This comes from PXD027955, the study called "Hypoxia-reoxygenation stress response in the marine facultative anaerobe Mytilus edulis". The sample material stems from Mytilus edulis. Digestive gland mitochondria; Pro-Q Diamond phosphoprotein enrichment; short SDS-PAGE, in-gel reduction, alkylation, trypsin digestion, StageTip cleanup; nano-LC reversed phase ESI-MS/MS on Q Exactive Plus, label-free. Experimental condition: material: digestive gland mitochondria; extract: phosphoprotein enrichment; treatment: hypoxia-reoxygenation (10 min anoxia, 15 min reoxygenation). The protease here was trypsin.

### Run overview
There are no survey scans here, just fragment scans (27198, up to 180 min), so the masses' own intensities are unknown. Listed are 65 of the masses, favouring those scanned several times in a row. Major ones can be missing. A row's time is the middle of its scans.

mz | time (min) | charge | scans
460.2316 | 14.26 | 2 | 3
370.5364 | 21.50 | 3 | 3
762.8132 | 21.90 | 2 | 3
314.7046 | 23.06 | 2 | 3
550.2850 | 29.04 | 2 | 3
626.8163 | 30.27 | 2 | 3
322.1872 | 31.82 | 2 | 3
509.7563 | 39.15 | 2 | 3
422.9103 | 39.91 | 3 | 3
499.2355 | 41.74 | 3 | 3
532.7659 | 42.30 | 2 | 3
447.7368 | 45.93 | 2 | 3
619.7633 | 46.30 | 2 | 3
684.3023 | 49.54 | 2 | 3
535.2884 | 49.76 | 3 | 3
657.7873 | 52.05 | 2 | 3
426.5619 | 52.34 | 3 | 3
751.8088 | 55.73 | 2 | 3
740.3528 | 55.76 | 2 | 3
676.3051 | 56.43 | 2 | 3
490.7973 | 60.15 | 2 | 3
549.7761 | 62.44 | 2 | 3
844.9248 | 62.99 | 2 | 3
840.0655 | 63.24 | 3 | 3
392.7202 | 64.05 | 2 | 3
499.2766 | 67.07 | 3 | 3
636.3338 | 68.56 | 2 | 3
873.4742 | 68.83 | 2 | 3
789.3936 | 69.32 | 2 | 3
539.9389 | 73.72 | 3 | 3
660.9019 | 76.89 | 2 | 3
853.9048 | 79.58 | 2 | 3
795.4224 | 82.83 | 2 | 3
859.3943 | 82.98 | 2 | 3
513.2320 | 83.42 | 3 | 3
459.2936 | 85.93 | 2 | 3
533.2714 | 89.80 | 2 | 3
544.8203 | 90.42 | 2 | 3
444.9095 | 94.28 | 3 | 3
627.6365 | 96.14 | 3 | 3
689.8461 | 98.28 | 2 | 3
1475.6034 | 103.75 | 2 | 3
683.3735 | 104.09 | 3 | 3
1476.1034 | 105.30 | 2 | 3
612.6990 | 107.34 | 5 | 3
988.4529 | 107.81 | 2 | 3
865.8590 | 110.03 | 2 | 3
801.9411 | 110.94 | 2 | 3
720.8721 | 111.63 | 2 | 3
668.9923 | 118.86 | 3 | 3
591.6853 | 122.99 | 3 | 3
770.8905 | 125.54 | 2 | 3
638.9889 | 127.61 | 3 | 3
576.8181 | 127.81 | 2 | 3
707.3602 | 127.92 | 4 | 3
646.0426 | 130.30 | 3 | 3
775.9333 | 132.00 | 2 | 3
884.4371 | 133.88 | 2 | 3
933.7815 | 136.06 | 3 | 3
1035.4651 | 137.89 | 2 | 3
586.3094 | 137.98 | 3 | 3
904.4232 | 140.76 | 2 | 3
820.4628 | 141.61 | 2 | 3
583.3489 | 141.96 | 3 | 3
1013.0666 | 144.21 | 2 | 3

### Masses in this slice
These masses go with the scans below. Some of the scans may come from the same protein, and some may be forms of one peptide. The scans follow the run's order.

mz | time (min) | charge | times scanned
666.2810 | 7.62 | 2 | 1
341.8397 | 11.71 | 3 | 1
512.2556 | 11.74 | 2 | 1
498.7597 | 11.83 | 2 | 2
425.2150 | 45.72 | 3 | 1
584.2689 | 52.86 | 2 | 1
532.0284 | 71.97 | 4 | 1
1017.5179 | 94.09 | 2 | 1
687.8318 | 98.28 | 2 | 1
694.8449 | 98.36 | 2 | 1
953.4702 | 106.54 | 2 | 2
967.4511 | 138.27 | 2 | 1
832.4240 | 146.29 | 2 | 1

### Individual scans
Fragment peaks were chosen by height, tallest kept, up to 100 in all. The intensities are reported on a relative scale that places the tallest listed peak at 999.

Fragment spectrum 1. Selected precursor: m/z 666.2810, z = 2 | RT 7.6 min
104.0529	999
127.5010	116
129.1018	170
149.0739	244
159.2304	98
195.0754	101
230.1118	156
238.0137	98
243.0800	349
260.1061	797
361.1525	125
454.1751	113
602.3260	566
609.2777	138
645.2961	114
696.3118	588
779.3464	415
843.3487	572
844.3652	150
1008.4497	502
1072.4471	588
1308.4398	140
Call: MQTQM[+15.9949]SGSSSSGK
Conf.: probable
Source protein: Pyruvate kinase (MEDL_53070, A0A8S3U4G4)
Assigned peaks:
y7	609.28
y8	696.31
y9	843.35
y11	1072.45
b2	260.11
b3	361.15
y1-H2O	129.10
y9-CH4SO	779.35
y11-CH4SO	1008.45
b2-NH3	243.08
QT internal	230.11
imm. M	104.05

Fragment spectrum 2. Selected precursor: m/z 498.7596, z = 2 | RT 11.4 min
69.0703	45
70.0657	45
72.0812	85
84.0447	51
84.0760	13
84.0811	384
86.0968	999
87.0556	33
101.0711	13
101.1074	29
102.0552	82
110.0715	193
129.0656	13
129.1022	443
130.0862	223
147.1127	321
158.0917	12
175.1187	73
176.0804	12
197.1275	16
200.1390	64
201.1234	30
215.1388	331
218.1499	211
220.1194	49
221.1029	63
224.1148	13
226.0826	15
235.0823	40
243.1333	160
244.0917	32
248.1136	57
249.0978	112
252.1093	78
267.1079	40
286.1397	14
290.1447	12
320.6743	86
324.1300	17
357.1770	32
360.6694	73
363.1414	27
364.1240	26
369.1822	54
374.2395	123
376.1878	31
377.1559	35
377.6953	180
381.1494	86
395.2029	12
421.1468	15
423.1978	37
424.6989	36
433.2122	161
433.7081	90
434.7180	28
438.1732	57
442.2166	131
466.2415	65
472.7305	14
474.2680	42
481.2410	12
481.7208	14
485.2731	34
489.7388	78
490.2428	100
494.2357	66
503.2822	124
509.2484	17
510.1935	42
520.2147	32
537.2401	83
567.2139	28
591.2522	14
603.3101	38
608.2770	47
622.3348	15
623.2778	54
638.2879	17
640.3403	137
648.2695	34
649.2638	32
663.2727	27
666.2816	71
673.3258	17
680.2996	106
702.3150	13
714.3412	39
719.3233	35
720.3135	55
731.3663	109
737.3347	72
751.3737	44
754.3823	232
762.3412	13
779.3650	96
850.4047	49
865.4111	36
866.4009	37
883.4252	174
Call: IENHEGVAK
Conf.: secure
Source protein: Pyruvate kinase (MEDL_53070, A0A8S3U4G4)
Assigned peaks:
y1	147.11
y2	218.15
y4	374.24
y5	503.28
y6	640.34
y6^2+	320.67
y7	754.38
y7^2+	377.70
y8	883.43
y8^2+	442.22
b2	243.13
b3	357.18
b4	494.24
b5	623.28
b6	680.30
b7	779.37
b8	850.40
y1-H2O	129.10
y1-NH3	130.09
y2-H2O	200.14
y2-NH3	201.12
y5-H2O	485.27
y6-H2O	622.33
y7-NH3^2+	369.18
y8-H2O	865.41
y8-NH3	866.40
y8-H2O^2+	433.21
y8-NH3^2+	433.71
b6-NH3	663.27
b7-NH3	762.34
a2	215.14
a4	466.24
a7	751.37
parent-NH3^2+	490.24
NH-CO internal	224.11
EN-H2O internal	226.08
EN internal	244.09
HE-H2O internal	249.10
NH internal	252.11
HE internal	267.11
EGV internal	286.14
HEG internal	324.13
ENH-H2O internal	363.14
ENH internal	381.15
HEGV internal	423.20
NHEG internal	438.17
ENHE internal	510.19
imm. V	72.08
imm. E-H2O	84.04
imm. K-NH3	84.08
imm. L/I	86.10
imm. N	87.06
imm. K	101.11
imm. E	102.06
imm. H	110.07

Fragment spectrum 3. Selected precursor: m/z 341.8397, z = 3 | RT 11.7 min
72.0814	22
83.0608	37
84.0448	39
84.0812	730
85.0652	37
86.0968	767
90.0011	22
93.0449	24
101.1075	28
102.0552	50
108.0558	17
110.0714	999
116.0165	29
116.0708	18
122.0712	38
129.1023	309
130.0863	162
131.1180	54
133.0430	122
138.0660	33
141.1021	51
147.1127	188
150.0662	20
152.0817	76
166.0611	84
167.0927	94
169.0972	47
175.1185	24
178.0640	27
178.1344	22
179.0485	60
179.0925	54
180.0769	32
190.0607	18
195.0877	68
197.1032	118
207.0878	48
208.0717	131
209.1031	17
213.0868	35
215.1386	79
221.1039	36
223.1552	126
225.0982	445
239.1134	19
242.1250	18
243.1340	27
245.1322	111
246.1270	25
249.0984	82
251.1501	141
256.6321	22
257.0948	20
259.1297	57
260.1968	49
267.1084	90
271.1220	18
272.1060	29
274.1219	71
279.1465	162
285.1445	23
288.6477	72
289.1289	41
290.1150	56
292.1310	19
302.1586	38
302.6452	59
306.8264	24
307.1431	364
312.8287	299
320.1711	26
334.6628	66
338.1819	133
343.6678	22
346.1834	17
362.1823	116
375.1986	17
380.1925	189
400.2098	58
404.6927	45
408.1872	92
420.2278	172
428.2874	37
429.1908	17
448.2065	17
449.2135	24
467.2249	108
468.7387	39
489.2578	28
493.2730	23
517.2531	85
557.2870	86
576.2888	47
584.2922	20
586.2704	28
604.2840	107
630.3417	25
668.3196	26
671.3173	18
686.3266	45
Call: SHLEHIC[+57.0215]K
Conf.: secure
Source protein: Pyruvate kinase (MEDL_53070, A0A8S3U4G4)
Assigned peaks:
y1	147.11
y2	307.14
y3	420.23
y4	557.29
y4^2+	279.15
y5	686.33
y5^2+	343.67
y6^2+	400.21
y7^2+	468.74
y7^3+	312.83
b2	225.10
b3	338.18
b4	467.22
b5	604.28
b5^2+	302.65
y1-H2O	129.10
y1-NH3	130.09
y2-NH3	290.12
y5-H2O	668.32
y5-H2O^2+	334.66
b2-H2O	207.09
b3-H2O	320.17
b4-H2O	449.21
b5-H2O	586.27
a2	197.10
a5	576.29
LE-CO internal	215.14
HL-CO internal	223.16
EH-CO internal	239.11
LE internal	243.13
IC[+57.0215]-CO internal	246.13
EH-H2O internal	249.10
HL internal	251.15
EH internal	267.11
IC[+57.0215] internal	274.12
HLE-H2O internal	362.18
HLE internal	380.19
LEHI internal	493.27
HLEH internal	517.25
imm. E-H2O	84.04
imm. K-NH3	84.08
imm. L/I	86.10
imm. K	101.11
imm. E	102.06
imm. H	110.07
imm. C(cam)	133.04

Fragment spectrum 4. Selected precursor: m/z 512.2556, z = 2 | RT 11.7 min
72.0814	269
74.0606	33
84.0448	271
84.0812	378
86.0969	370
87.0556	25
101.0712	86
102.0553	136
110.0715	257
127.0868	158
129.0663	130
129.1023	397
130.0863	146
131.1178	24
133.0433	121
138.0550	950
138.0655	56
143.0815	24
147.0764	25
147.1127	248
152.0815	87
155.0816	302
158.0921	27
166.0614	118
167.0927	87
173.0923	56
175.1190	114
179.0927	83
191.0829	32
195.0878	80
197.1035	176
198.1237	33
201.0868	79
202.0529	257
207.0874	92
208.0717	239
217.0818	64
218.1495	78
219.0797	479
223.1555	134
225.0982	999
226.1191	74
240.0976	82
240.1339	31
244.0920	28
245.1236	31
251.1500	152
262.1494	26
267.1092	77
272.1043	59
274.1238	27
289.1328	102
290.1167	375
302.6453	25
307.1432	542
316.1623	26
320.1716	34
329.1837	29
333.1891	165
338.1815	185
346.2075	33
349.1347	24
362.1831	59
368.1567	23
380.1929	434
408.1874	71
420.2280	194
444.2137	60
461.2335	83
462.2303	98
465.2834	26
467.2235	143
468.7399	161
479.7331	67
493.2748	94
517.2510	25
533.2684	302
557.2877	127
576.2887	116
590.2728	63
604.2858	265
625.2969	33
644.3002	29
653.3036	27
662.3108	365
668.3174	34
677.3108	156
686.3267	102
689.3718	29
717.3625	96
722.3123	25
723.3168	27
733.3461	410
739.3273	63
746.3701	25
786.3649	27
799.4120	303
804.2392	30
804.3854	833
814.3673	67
The same neutral mass as scan 3, in a different charge state and at about the same time. The peaks in common include scan 3's b5, b5^2+, y1, y2, y3, y4, y5 and y7^2+.
Call: SHLEHIC[+57.0215]K
Conf.: secure
Source protein: Pyruvate kinase (MEDL_53070, A0A8S3U4G4)
Assigned peaks:
y1	147.11
y2	307.14
y3	420.23
y4	557.29
y5	686.33
y6	799.41
y7^2+	468.74
b2	225.10
b3	338.18
b4	467.22
b5	604.29
b5^2+	302.65
b6	717.36
y1-H2O	129.10
y1-NH3	130.09
y2-H2O	289.13
y2-NH3	290.12
y5-H2O	668.32
b2-H2O	207.09
b3-H2O	320.17
a2	197.10
a5	576.29
a6	689.37
HLE-H2O internal	362.18
HLE internal	380.19
LEHI internal	493.27
HLEH internal	517.25
imm. E-H2O	84.04
imm. K-NH3	84.08
imm. L/I	86.10
imm. E	102.06
imm. H	110.07
imm. C(cam)	133.04

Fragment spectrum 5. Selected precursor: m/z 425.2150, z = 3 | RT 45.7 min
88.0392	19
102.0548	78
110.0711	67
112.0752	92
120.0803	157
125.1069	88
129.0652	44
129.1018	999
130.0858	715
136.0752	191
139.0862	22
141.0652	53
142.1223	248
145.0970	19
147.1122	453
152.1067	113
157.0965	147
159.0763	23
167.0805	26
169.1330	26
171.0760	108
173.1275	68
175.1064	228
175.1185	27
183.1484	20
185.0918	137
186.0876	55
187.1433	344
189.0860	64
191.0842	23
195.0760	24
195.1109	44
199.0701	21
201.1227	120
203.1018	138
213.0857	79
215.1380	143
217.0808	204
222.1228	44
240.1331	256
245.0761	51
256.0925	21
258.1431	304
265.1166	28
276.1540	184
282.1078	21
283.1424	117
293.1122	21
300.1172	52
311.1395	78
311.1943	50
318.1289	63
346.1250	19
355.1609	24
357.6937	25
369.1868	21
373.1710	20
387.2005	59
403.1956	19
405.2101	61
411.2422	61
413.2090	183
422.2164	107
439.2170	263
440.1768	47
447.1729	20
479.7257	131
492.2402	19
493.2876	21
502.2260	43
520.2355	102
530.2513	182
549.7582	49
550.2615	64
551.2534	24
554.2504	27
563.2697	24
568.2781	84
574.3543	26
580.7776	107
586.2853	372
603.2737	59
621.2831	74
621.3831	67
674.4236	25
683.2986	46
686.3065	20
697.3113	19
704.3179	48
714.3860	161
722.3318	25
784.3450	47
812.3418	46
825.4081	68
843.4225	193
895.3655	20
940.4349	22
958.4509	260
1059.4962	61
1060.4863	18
Call: LTTDEKFYEK
Conf.: secure
Source protein: Pyruvate kinase (MEDL_53070, A0A8S3U4G4)
Assigned peaks:
y1	147.11
y2	276.15
y3	439.22
y4	586.29
y5	714.39
y5^2+	357.69
y6	843.42
y6^2+	422.22
y7	958.45
y7^2+	479.73
y8	1059.50
y8^2+	530.25
y9^2+	580.78
b2	215.14
y1-H2O	129.10
y1-NH3	130.09
y2-H2O	258.14
y4-H2O	568.28
y6-H2O	825.41
y7-H2O	940.43
a2	187.14
TT-CO internal	175.11
TT-H2O internal	185.09
TD-CO internal	189.09
TD-H2O internal	199.07
TT internal	203.10
TD internal	217.08
DE internal	245.08
YE-CO internal	265.12
FY-CO internal	283.14
YE internal	293.11
TTD-H2O internal	300.12
FY internal	311.14
TTD internal	318.13
TDE internal	346.13
DEK-H2O internal	355.16
DEK internal	373.17
EKF-H2O internal	387.20
EKF internal	405.21
FYE internal	440.18
TTDE internal	447.17
DEKF internal	520.24
imm. D	88.04
imm. E	102.05
imm. F	120.08
imm. Y	136.08

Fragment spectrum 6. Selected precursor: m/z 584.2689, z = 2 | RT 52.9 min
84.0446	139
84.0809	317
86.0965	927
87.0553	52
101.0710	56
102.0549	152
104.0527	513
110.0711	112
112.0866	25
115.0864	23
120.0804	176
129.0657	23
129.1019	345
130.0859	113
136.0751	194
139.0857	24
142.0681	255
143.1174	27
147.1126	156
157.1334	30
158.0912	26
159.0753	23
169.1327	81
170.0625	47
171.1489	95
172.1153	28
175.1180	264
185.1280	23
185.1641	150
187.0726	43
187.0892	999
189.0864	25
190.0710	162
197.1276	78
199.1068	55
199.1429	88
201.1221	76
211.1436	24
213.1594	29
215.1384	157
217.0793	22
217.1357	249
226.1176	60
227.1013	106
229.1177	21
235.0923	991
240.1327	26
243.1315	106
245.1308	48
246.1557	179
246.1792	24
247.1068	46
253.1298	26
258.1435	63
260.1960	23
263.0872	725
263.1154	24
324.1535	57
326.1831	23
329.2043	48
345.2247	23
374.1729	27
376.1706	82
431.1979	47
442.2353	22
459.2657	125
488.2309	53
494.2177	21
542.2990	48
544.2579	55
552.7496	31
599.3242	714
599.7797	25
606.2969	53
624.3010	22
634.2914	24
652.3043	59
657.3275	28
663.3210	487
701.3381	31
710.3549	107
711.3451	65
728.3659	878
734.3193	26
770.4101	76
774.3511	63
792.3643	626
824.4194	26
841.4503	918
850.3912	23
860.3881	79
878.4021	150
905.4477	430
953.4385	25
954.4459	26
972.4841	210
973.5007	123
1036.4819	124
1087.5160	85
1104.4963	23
Call: MMIEGM[+15.9949]NVAR
Conf.: secure
Source protein: Pyruvate kinase (MEDL_53070, A0A8S3U4G4)
Assigned peaks:
y1	175.12
y2	246.16
y3	345.22
y4	459.27
y5	606.30
y6	663.32
y7	792.36
y8	905.45
y9	1036.48
b2	263.09
b3	376.17
y1-NH3	158.09
y4-NH3	442.24
y5-CH4SO	542.30
y6-CH4SO	599.32
y7-CH4SO	728.37
y7-H2O	774.35
y8-CH4SO	841.45
y9-CH4SO	972.48
a2	235.09
MIE internal	374.17
imm. E-H2O	84.04
imm. L/I	86.10
imm. N	87.06
imm. E	102.05
imm. M	104.05
imm. R-NH3	112.09

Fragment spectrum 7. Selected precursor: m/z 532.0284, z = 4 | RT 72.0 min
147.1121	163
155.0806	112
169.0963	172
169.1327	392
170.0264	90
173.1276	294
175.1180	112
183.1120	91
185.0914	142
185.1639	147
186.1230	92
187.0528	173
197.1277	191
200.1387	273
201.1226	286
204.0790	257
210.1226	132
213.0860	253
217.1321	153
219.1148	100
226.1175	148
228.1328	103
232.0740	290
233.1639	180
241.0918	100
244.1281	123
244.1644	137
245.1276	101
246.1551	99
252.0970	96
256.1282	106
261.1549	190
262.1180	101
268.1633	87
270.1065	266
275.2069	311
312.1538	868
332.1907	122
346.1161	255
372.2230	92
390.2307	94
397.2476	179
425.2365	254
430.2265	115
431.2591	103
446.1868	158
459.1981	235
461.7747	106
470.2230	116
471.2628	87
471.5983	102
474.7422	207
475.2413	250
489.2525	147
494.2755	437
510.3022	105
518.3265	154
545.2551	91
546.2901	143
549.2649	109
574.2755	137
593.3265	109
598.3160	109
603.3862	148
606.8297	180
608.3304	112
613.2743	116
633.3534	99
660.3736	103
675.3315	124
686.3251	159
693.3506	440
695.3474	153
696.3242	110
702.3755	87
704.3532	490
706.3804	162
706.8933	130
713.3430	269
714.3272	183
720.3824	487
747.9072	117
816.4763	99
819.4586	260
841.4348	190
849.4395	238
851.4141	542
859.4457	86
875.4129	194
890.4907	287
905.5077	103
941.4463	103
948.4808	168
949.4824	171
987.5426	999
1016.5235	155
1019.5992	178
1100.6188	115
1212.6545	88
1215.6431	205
Call: GC[+71.0371]NLPGTPVDLPAVSDKDKK
Conf.: favoured
Source protein: Pyruvate kinase (MEDL_53070, A0A8S3U4G4), if the peptide is right
Assigned peaks:
y1	147.11
y2	275.21
y3	390.23
y4	518.33
y5	633.35
y6	720.38
y7	819.46
y8	890.49
y9	987.54
y9^2+	494.28
y10	1100.62
y11	1215.64
y11^2+	608.33
y13^3+	471.26
b2	232.07
b3	346.12
b4	459.20
b6	613.27
b7	714.33
y3-H2O	372.22
y6-H2O	702.38
y14-H2O^2+	747.91
a2	204.08
a7	686.33
PGT internal	256.13
LPG internal	268.16
PVD internal	312.15
PVDL internal	425.24
VSDK internal	430.23
SDKD internal	446.19
PAVSD internal	470.22
PVDLPA internal	593.33
PAVSDK internal	598.32
y13^3+ isotope	471.60

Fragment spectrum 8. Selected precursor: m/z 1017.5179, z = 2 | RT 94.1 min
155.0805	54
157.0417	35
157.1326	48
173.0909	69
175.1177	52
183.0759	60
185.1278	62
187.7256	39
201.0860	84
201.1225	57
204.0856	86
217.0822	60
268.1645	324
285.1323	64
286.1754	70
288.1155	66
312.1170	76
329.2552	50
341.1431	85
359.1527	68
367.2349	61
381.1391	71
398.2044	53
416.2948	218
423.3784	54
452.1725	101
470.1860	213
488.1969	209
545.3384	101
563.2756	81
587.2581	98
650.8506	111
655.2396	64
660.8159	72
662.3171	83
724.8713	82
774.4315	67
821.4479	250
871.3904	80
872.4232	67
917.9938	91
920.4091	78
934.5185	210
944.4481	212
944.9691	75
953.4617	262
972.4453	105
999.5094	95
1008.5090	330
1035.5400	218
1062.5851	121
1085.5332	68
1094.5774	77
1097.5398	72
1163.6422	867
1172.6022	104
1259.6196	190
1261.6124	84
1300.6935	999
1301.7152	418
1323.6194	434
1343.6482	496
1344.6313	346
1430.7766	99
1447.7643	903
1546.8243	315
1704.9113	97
Call: EAESAVFHTQLFEELRK
Conf.: secure
Source protein: Pyruvate kinase (MEDL_53070, A0A8S3U4G4)
Assigned peaks:
y3	416.29
y4	545.34
y6	821.45
y7	934.52
y8	1062.59
y9	1163.64
y10	1300.69
y10^2+	650.85
y11	1447.76
y12	1546.82
y14	1704.91
b2	201.09
b5	488.20
b6	587.26
b8	871.39
b9	972.45
b16^2+	944.45
b2-H2O	183.08
b3-H2O	312.12
b5-H2O	470.19
a2	173.09
parent-H2O^2+	1008.51
ES internal	217.08
FH internal	285.13
AES internal	288.12
AESA internal	359.15

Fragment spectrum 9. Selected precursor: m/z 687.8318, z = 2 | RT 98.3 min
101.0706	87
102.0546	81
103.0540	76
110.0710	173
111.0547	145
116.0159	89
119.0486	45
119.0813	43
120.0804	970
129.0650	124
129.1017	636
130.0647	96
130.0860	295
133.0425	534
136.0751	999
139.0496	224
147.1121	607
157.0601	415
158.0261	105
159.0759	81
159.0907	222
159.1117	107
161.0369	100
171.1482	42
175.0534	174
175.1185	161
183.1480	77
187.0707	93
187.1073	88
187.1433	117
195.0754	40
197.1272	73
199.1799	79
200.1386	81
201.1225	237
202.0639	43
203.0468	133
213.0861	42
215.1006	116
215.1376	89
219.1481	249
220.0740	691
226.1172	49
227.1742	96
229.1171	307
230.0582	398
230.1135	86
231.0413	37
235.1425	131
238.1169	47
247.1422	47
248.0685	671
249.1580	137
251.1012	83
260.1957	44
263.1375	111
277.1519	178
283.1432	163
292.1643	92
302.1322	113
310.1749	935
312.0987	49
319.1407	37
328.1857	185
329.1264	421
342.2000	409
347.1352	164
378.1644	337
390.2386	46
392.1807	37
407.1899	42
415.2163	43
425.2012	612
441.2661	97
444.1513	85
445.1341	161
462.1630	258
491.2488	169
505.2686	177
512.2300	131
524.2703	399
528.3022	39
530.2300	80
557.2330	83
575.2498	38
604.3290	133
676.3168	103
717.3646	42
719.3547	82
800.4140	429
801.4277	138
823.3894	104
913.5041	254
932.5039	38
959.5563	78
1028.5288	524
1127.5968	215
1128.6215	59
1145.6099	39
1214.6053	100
Call: C[+57.0215]SVDLLYVDYK
Conf.: secure
Source protein: Pyruvate kinase (MEDL_53070, A0A8S3U4G4)
Assigned peaks:
y1	147.11
y2	310.17
y3	425.20
y4	524.27
y6	800.41
y7	913.50
y8	1028.53
y9	1127.60
b2	248.07
b3	347.14
b4	462.16
b5	575.25
y1-H2O	129.10
y1-NH3	130.09
y2-H2O	292.16
y3-H2O	407.19
b2-H2O	230.06
b3-H2O	329.13
b4-H2O	444.15
b5-H2O	557.23
a1	133.04
a2	220.07
a3	319.14
SV-CO internal	159.11
SV internal	187.11
LL-CO internal	199.18
DL-CO internal	201.12
VD internal	215.10
LL internal	227.17
DL internal	229.12
YV-CO internal	235.14
LY-CO internal	249.16
YV internal	263.14
LY internal	277.15
SVD internal	302.13
VDL internal	328.19
DLL internal	342.20
YVD internal	378.16
LLY internal	390.24
SVDL internal	415.22
VDLL internal	441.27
LYVD internal	491.25
imm. Y	136.08

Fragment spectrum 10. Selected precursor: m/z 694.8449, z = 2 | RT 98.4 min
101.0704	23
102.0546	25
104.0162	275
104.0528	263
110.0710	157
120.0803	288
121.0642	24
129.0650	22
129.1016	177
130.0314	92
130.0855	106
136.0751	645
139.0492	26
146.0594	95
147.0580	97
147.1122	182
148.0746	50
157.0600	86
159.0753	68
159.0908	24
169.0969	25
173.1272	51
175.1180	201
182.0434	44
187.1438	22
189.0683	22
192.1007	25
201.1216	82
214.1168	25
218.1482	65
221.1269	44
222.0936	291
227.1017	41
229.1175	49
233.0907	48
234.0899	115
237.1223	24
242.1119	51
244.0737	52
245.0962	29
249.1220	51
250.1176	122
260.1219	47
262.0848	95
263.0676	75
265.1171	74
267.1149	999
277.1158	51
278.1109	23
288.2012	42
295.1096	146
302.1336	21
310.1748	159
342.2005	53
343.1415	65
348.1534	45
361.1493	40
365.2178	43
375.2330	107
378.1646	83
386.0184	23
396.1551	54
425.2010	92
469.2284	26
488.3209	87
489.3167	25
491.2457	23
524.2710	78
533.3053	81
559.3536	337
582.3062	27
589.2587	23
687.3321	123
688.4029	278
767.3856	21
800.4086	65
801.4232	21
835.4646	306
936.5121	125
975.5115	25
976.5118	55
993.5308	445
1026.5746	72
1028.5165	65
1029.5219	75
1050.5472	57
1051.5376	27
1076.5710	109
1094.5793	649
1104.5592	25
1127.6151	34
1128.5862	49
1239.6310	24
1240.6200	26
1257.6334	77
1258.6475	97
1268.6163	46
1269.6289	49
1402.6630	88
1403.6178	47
Compared with scan 9, the neutral mass is about 14.03 Da heavier. The peaks in common include scan 9's y1, y2, y3, y4, y6, y8 and y9.
Call: C[+71.0371]SVDLLYVDYK
Conf.: favoured
Source protein: Pyruvate kinase (MEDL_53070, A0A8S3U4G4), if the peptide is right
Assigned peaks:
y1	147.11
y2	310.17
y3	425.20
y4	524.27
y5	687.33
y6	800.41
y8	1028.52
y9	1127.62
b2	262.08
b3	361.15
b5	589.26
y1-H2O	129.10
y1-NH3	130.09
b2-H2O	244.07
b3-H2O	343.14
a1	147.06
a2	234.09
imm. Y	136.08
y8 isotope	1029.52

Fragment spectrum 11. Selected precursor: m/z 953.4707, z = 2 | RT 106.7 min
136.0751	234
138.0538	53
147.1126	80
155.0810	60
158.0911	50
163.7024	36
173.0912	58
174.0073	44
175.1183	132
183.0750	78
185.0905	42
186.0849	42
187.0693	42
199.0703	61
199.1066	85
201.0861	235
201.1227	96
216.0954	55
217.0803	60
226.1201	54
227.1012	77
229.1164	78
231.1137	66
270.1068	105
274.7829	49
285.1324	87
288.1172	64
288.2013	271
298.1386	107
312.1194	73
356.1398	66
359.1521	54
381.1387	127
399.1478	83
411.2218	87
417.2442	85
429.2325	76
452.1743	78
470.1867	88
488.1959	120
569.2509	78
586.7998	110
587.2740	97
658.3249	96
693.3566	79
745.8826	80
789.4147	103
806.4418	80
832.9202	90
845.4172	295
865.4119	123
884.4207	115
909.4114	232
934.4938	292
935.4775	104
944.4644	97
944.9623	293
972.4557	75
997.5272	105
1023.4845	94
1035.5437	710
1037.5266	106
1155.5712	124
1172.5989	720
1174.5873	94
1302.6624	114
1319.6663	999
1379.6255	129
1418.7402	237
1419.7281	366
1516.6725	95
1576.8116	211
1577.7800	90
Compared with scan 8, this peptide measures about 128.09 Da lighter. Recurring here: scan 8's b2 and b5. Moved by the same mass: scan 8's y3 to 288.20 (y2 here), y4 to 417.24 (y3 here), y6 to 693.36 (y5 here), y7 to 806.44 (y6 here), y8 to 934.49 (y7 here).
Call: EAESAVFHTQLFEELR
Conf.: secure
Source protein: Pyruvate kinase (MEDL_53070, A0A8S3U4G4)
Assigned peaks:
y1	175.12
y2	288.20
y3	417.24
y5	693.36
y6	806.44
y7	934.49
y8	1035.54
y9	1172.60
y9^2+	586.80
y10	1319.67
y11	1418.74
y13	1576.81
b2	201.09
b5	488.20
b6	587.27
y1-NH3	158.09
y6-NH3	789.41
y9-NH3	1155.57
y10-NH3	1302.66
b2-H2O	183.08
b3-H2O	312.12
b4-H2O	399.15
b5-H2O	470.19
b6-H2O	569.25
a2	173.09
parent-H2O^2+	944.46
parent-NH3^2+	944.96
ES-H2O internal	199.07
ES internal	217.08
AES-H2O internal	270.11
FH internal	285.13
AES internal	288.12
AESA internal	359.15

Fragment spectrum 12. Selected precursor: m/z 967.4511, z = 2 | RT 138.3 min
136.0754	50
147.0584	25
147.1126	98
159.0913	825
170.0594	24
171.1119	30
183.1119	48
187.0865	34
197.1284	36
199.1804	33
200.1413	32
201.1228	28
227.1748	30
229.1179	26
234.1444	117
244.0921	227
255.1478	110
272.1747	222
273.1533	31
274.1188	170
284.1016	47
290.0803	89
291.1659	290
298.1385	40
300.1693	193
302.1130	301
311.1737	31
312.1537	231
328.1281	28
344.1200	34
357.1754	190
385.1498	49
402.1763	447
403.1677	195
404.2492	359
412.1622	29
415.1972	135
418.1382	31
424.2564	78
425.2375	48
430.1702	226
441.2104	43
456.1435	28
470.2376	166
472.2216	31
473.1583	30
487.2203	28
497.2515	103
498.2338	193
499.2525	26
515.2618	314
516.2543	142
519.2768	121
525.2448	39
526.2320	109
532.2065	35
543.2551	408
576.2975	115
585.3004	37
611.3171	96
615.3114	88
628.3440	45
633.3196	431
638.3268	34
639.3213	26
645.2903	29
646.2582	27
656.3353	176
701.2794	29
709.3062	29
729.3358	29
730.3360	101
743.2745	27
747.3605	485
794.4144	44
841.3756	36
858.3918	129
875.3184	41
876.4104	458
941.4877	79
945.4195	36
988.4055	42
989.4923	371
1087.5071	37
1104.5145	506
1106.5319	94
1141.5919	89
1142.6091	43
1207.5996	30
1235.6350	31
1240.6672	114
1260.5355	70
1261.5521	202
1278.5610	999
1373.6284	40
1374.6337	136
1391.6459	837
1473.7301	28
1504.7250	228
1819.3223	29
Call: GADWLLC[+71.0371]DIENGGDLGSK
Conf.: probable
Source protein: Pyruvate kinase (MEDL_53070, A0A8S3U4G4)
Assigned peaks:
y1	147.11
y2	234.14
y3	291.17
y4	404.25
y5	519.28
y6	576.30
y7	633.32
y8	747.36
y9	876.41
y10	989.49
y11	1104.51
y12	1278.56
y13	1391.65
y14	1504.73
b3	244.09
b4	430.17
b5	543.26
b6	656.34
b8	945.42
y3-H2O	273.15
y7-H2O	615.31
y8-NH3	730.34
y9-H2O	858.39
y13-H2O	1373.63
b4-H2O	412.16
b5-H2O	525.24
b6-H2O	638.33
a4	402.18
a5	515.26
a6	628.34
LG internal	171.11
LL-CO internal	199.18
DI-CO internal	201.12
LL internal	227.17
DI internal	229.12
WL-CO internal	272.17
DW-CO internal	274.12
C[+71.0371]D internal	290.08
WL internal	300.17
DW internal	302.11
NGGD internal	344.12
IEN internal	357.18
DWL internal	415.20
C[+71.0371]DIE internal	532.21
imm. W	159.09

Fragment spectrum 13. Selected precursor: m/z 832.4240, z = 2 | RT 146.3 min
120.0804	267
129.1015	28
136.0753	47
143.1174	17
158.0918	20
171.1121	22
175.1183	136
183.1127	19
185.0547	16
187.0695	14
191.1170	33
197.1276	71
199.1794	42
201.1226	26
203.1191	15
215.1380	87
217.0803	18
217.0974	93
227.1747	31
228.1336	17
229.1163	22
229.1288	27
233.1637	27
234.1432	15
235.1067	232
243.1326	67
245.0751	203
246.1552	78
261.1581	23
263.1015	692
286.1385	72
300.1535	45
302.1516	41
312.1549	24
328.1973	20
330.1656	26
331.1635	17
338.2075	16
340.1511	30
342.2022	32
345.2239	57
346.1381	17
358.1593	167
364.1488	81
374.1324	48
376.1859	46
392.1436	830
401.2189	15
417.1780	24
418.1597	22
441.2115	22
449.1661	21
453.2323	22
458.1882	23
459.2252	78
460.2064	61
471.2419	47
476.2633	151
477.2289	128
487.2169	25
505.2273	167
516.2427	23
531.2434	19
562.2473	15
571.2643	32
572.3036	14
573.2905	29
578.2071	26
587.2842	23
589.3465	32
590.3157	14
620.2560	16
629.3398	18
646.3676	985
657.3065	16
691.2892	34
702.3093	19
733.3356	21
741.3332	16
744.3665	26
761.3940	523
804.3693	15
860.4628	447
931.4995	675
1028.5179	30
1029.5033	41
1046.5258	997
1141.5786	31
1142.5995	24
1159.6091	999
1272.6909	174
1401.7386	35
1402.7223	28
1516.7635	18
Call: FDEILDAVDGIMVAR
Conf.: secure
Source protein: Pyruvate kinase (MEDL_53070, A0A8S3U4G4)
Assigned peaks:
y1	175.12
y2	246.16
y3	345.22
y4	476.26
y5	589.35
y6	646.37
y7	761.39
y8	860.46
y9	931.50
y10	1046.53
y11	1159.61
y12	1272.69
y13	1401.74
y14	1516.76
b2	263.10
b3	392.14
b4	505.23
b6	733.34
b7	804.37
y1-NH3	158.09
y2-NH3	229.13
y3-NH3	328.20
y6-NH3	629.34
y7-NH3	744.37
y10-H2O	1028.52
y10-NH3	1029.50
b3-H2O	374.13
b4-H2O	487.22
a2	235.11
a3	364.15
a4	477.23
AV-CO internal	143.12
AV internal	171.11
DA internal	187.07
IL-CO internal	199.18
LD-CO internal	201.12
EI-CO internal	215.14
DE-CO internal	217.08
IL internal	227.17
LD internal	229.12
EI internal	243.13
DE internal	245.08
DAV internal	286.14
LDA internal	300.15
GIM internal	302.15
DEI-H2O internal	340.15
ILD internal	342.20
DEI internal	358.16
GIMV internal	401.22
DGIM internal	417.18
DEIL internal	471.24
imm. F	120.08

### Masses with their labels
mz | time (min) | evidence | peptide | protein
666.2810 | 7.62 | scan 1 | MQTQM[+15.9949]SGSSSSGK | Pyruvate kinase (A0A8S3U4G4)
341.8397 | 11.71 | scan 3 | SHLEHIC[+57.0215]K | Pyruvate kinase (A0A8S3U4G4)
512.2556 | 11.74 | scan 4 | SHLEHIC[+57.0215]K | Pyruvate kinase (A0A8S3U4G4)
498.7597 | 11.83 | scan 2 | IENHEGVAK | Pyruvate kinase (A0A8S3U4G4)
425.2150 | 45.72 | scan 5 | LTTDEKFYEK | Pyruvate kinase (A0A8S3U4G4)
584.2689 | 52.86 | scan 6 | MMIEGM[+15.9949]NVAR | Pyruvate kinase (A0A8S3U4G4)
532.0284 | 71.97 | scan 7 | GC[+71.0371]NLPGTPVDLPAVSDKDKK (uncertain) | Pyruvate kinase (A0A8S3U4G4), if the peptide is right
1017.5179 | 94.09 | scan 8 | EAESAVFHTQLFEELRK | Pyruvate kinase (A0A8S3U4G4)
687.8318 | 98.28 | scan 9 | C[+57.0215]SVDLLYVDYK | Pyruvate kinase (A0A8S3U4G4)
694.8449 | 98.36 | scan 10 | C[+71.0371]SVDLLYVDYK (uncertain) | Pyruvate kinase (A0A8S3U4G4), if the peptide is right
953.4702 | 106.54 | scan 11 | EAESAVFHTQLFEELR | Pyruvate kinase (A0A8S3U4G4)
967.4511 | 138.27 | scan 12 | GADWLLC[+71.0371]DIENGGDLGSK | Pyruvate kinase (A0A8S3U4G4)
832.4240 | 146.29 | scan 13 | FDEILDAVDGIMVAR | Pyruvate kinase (A0A8S3U4G4)

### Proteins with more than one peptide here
- Scans 1, 2, 3, 4, 5, 6, 8, 9, 11, 12 and 13: 10 peptides of Pyruvate kinase (MEDL_53070, A0A8S3U4G4). These scans cover residues 104-116, 151-158, 190-199, 264-284, 311-328, 393-416 and 455-471 of its 651 residues. Scans 7 and 10 may belong here too.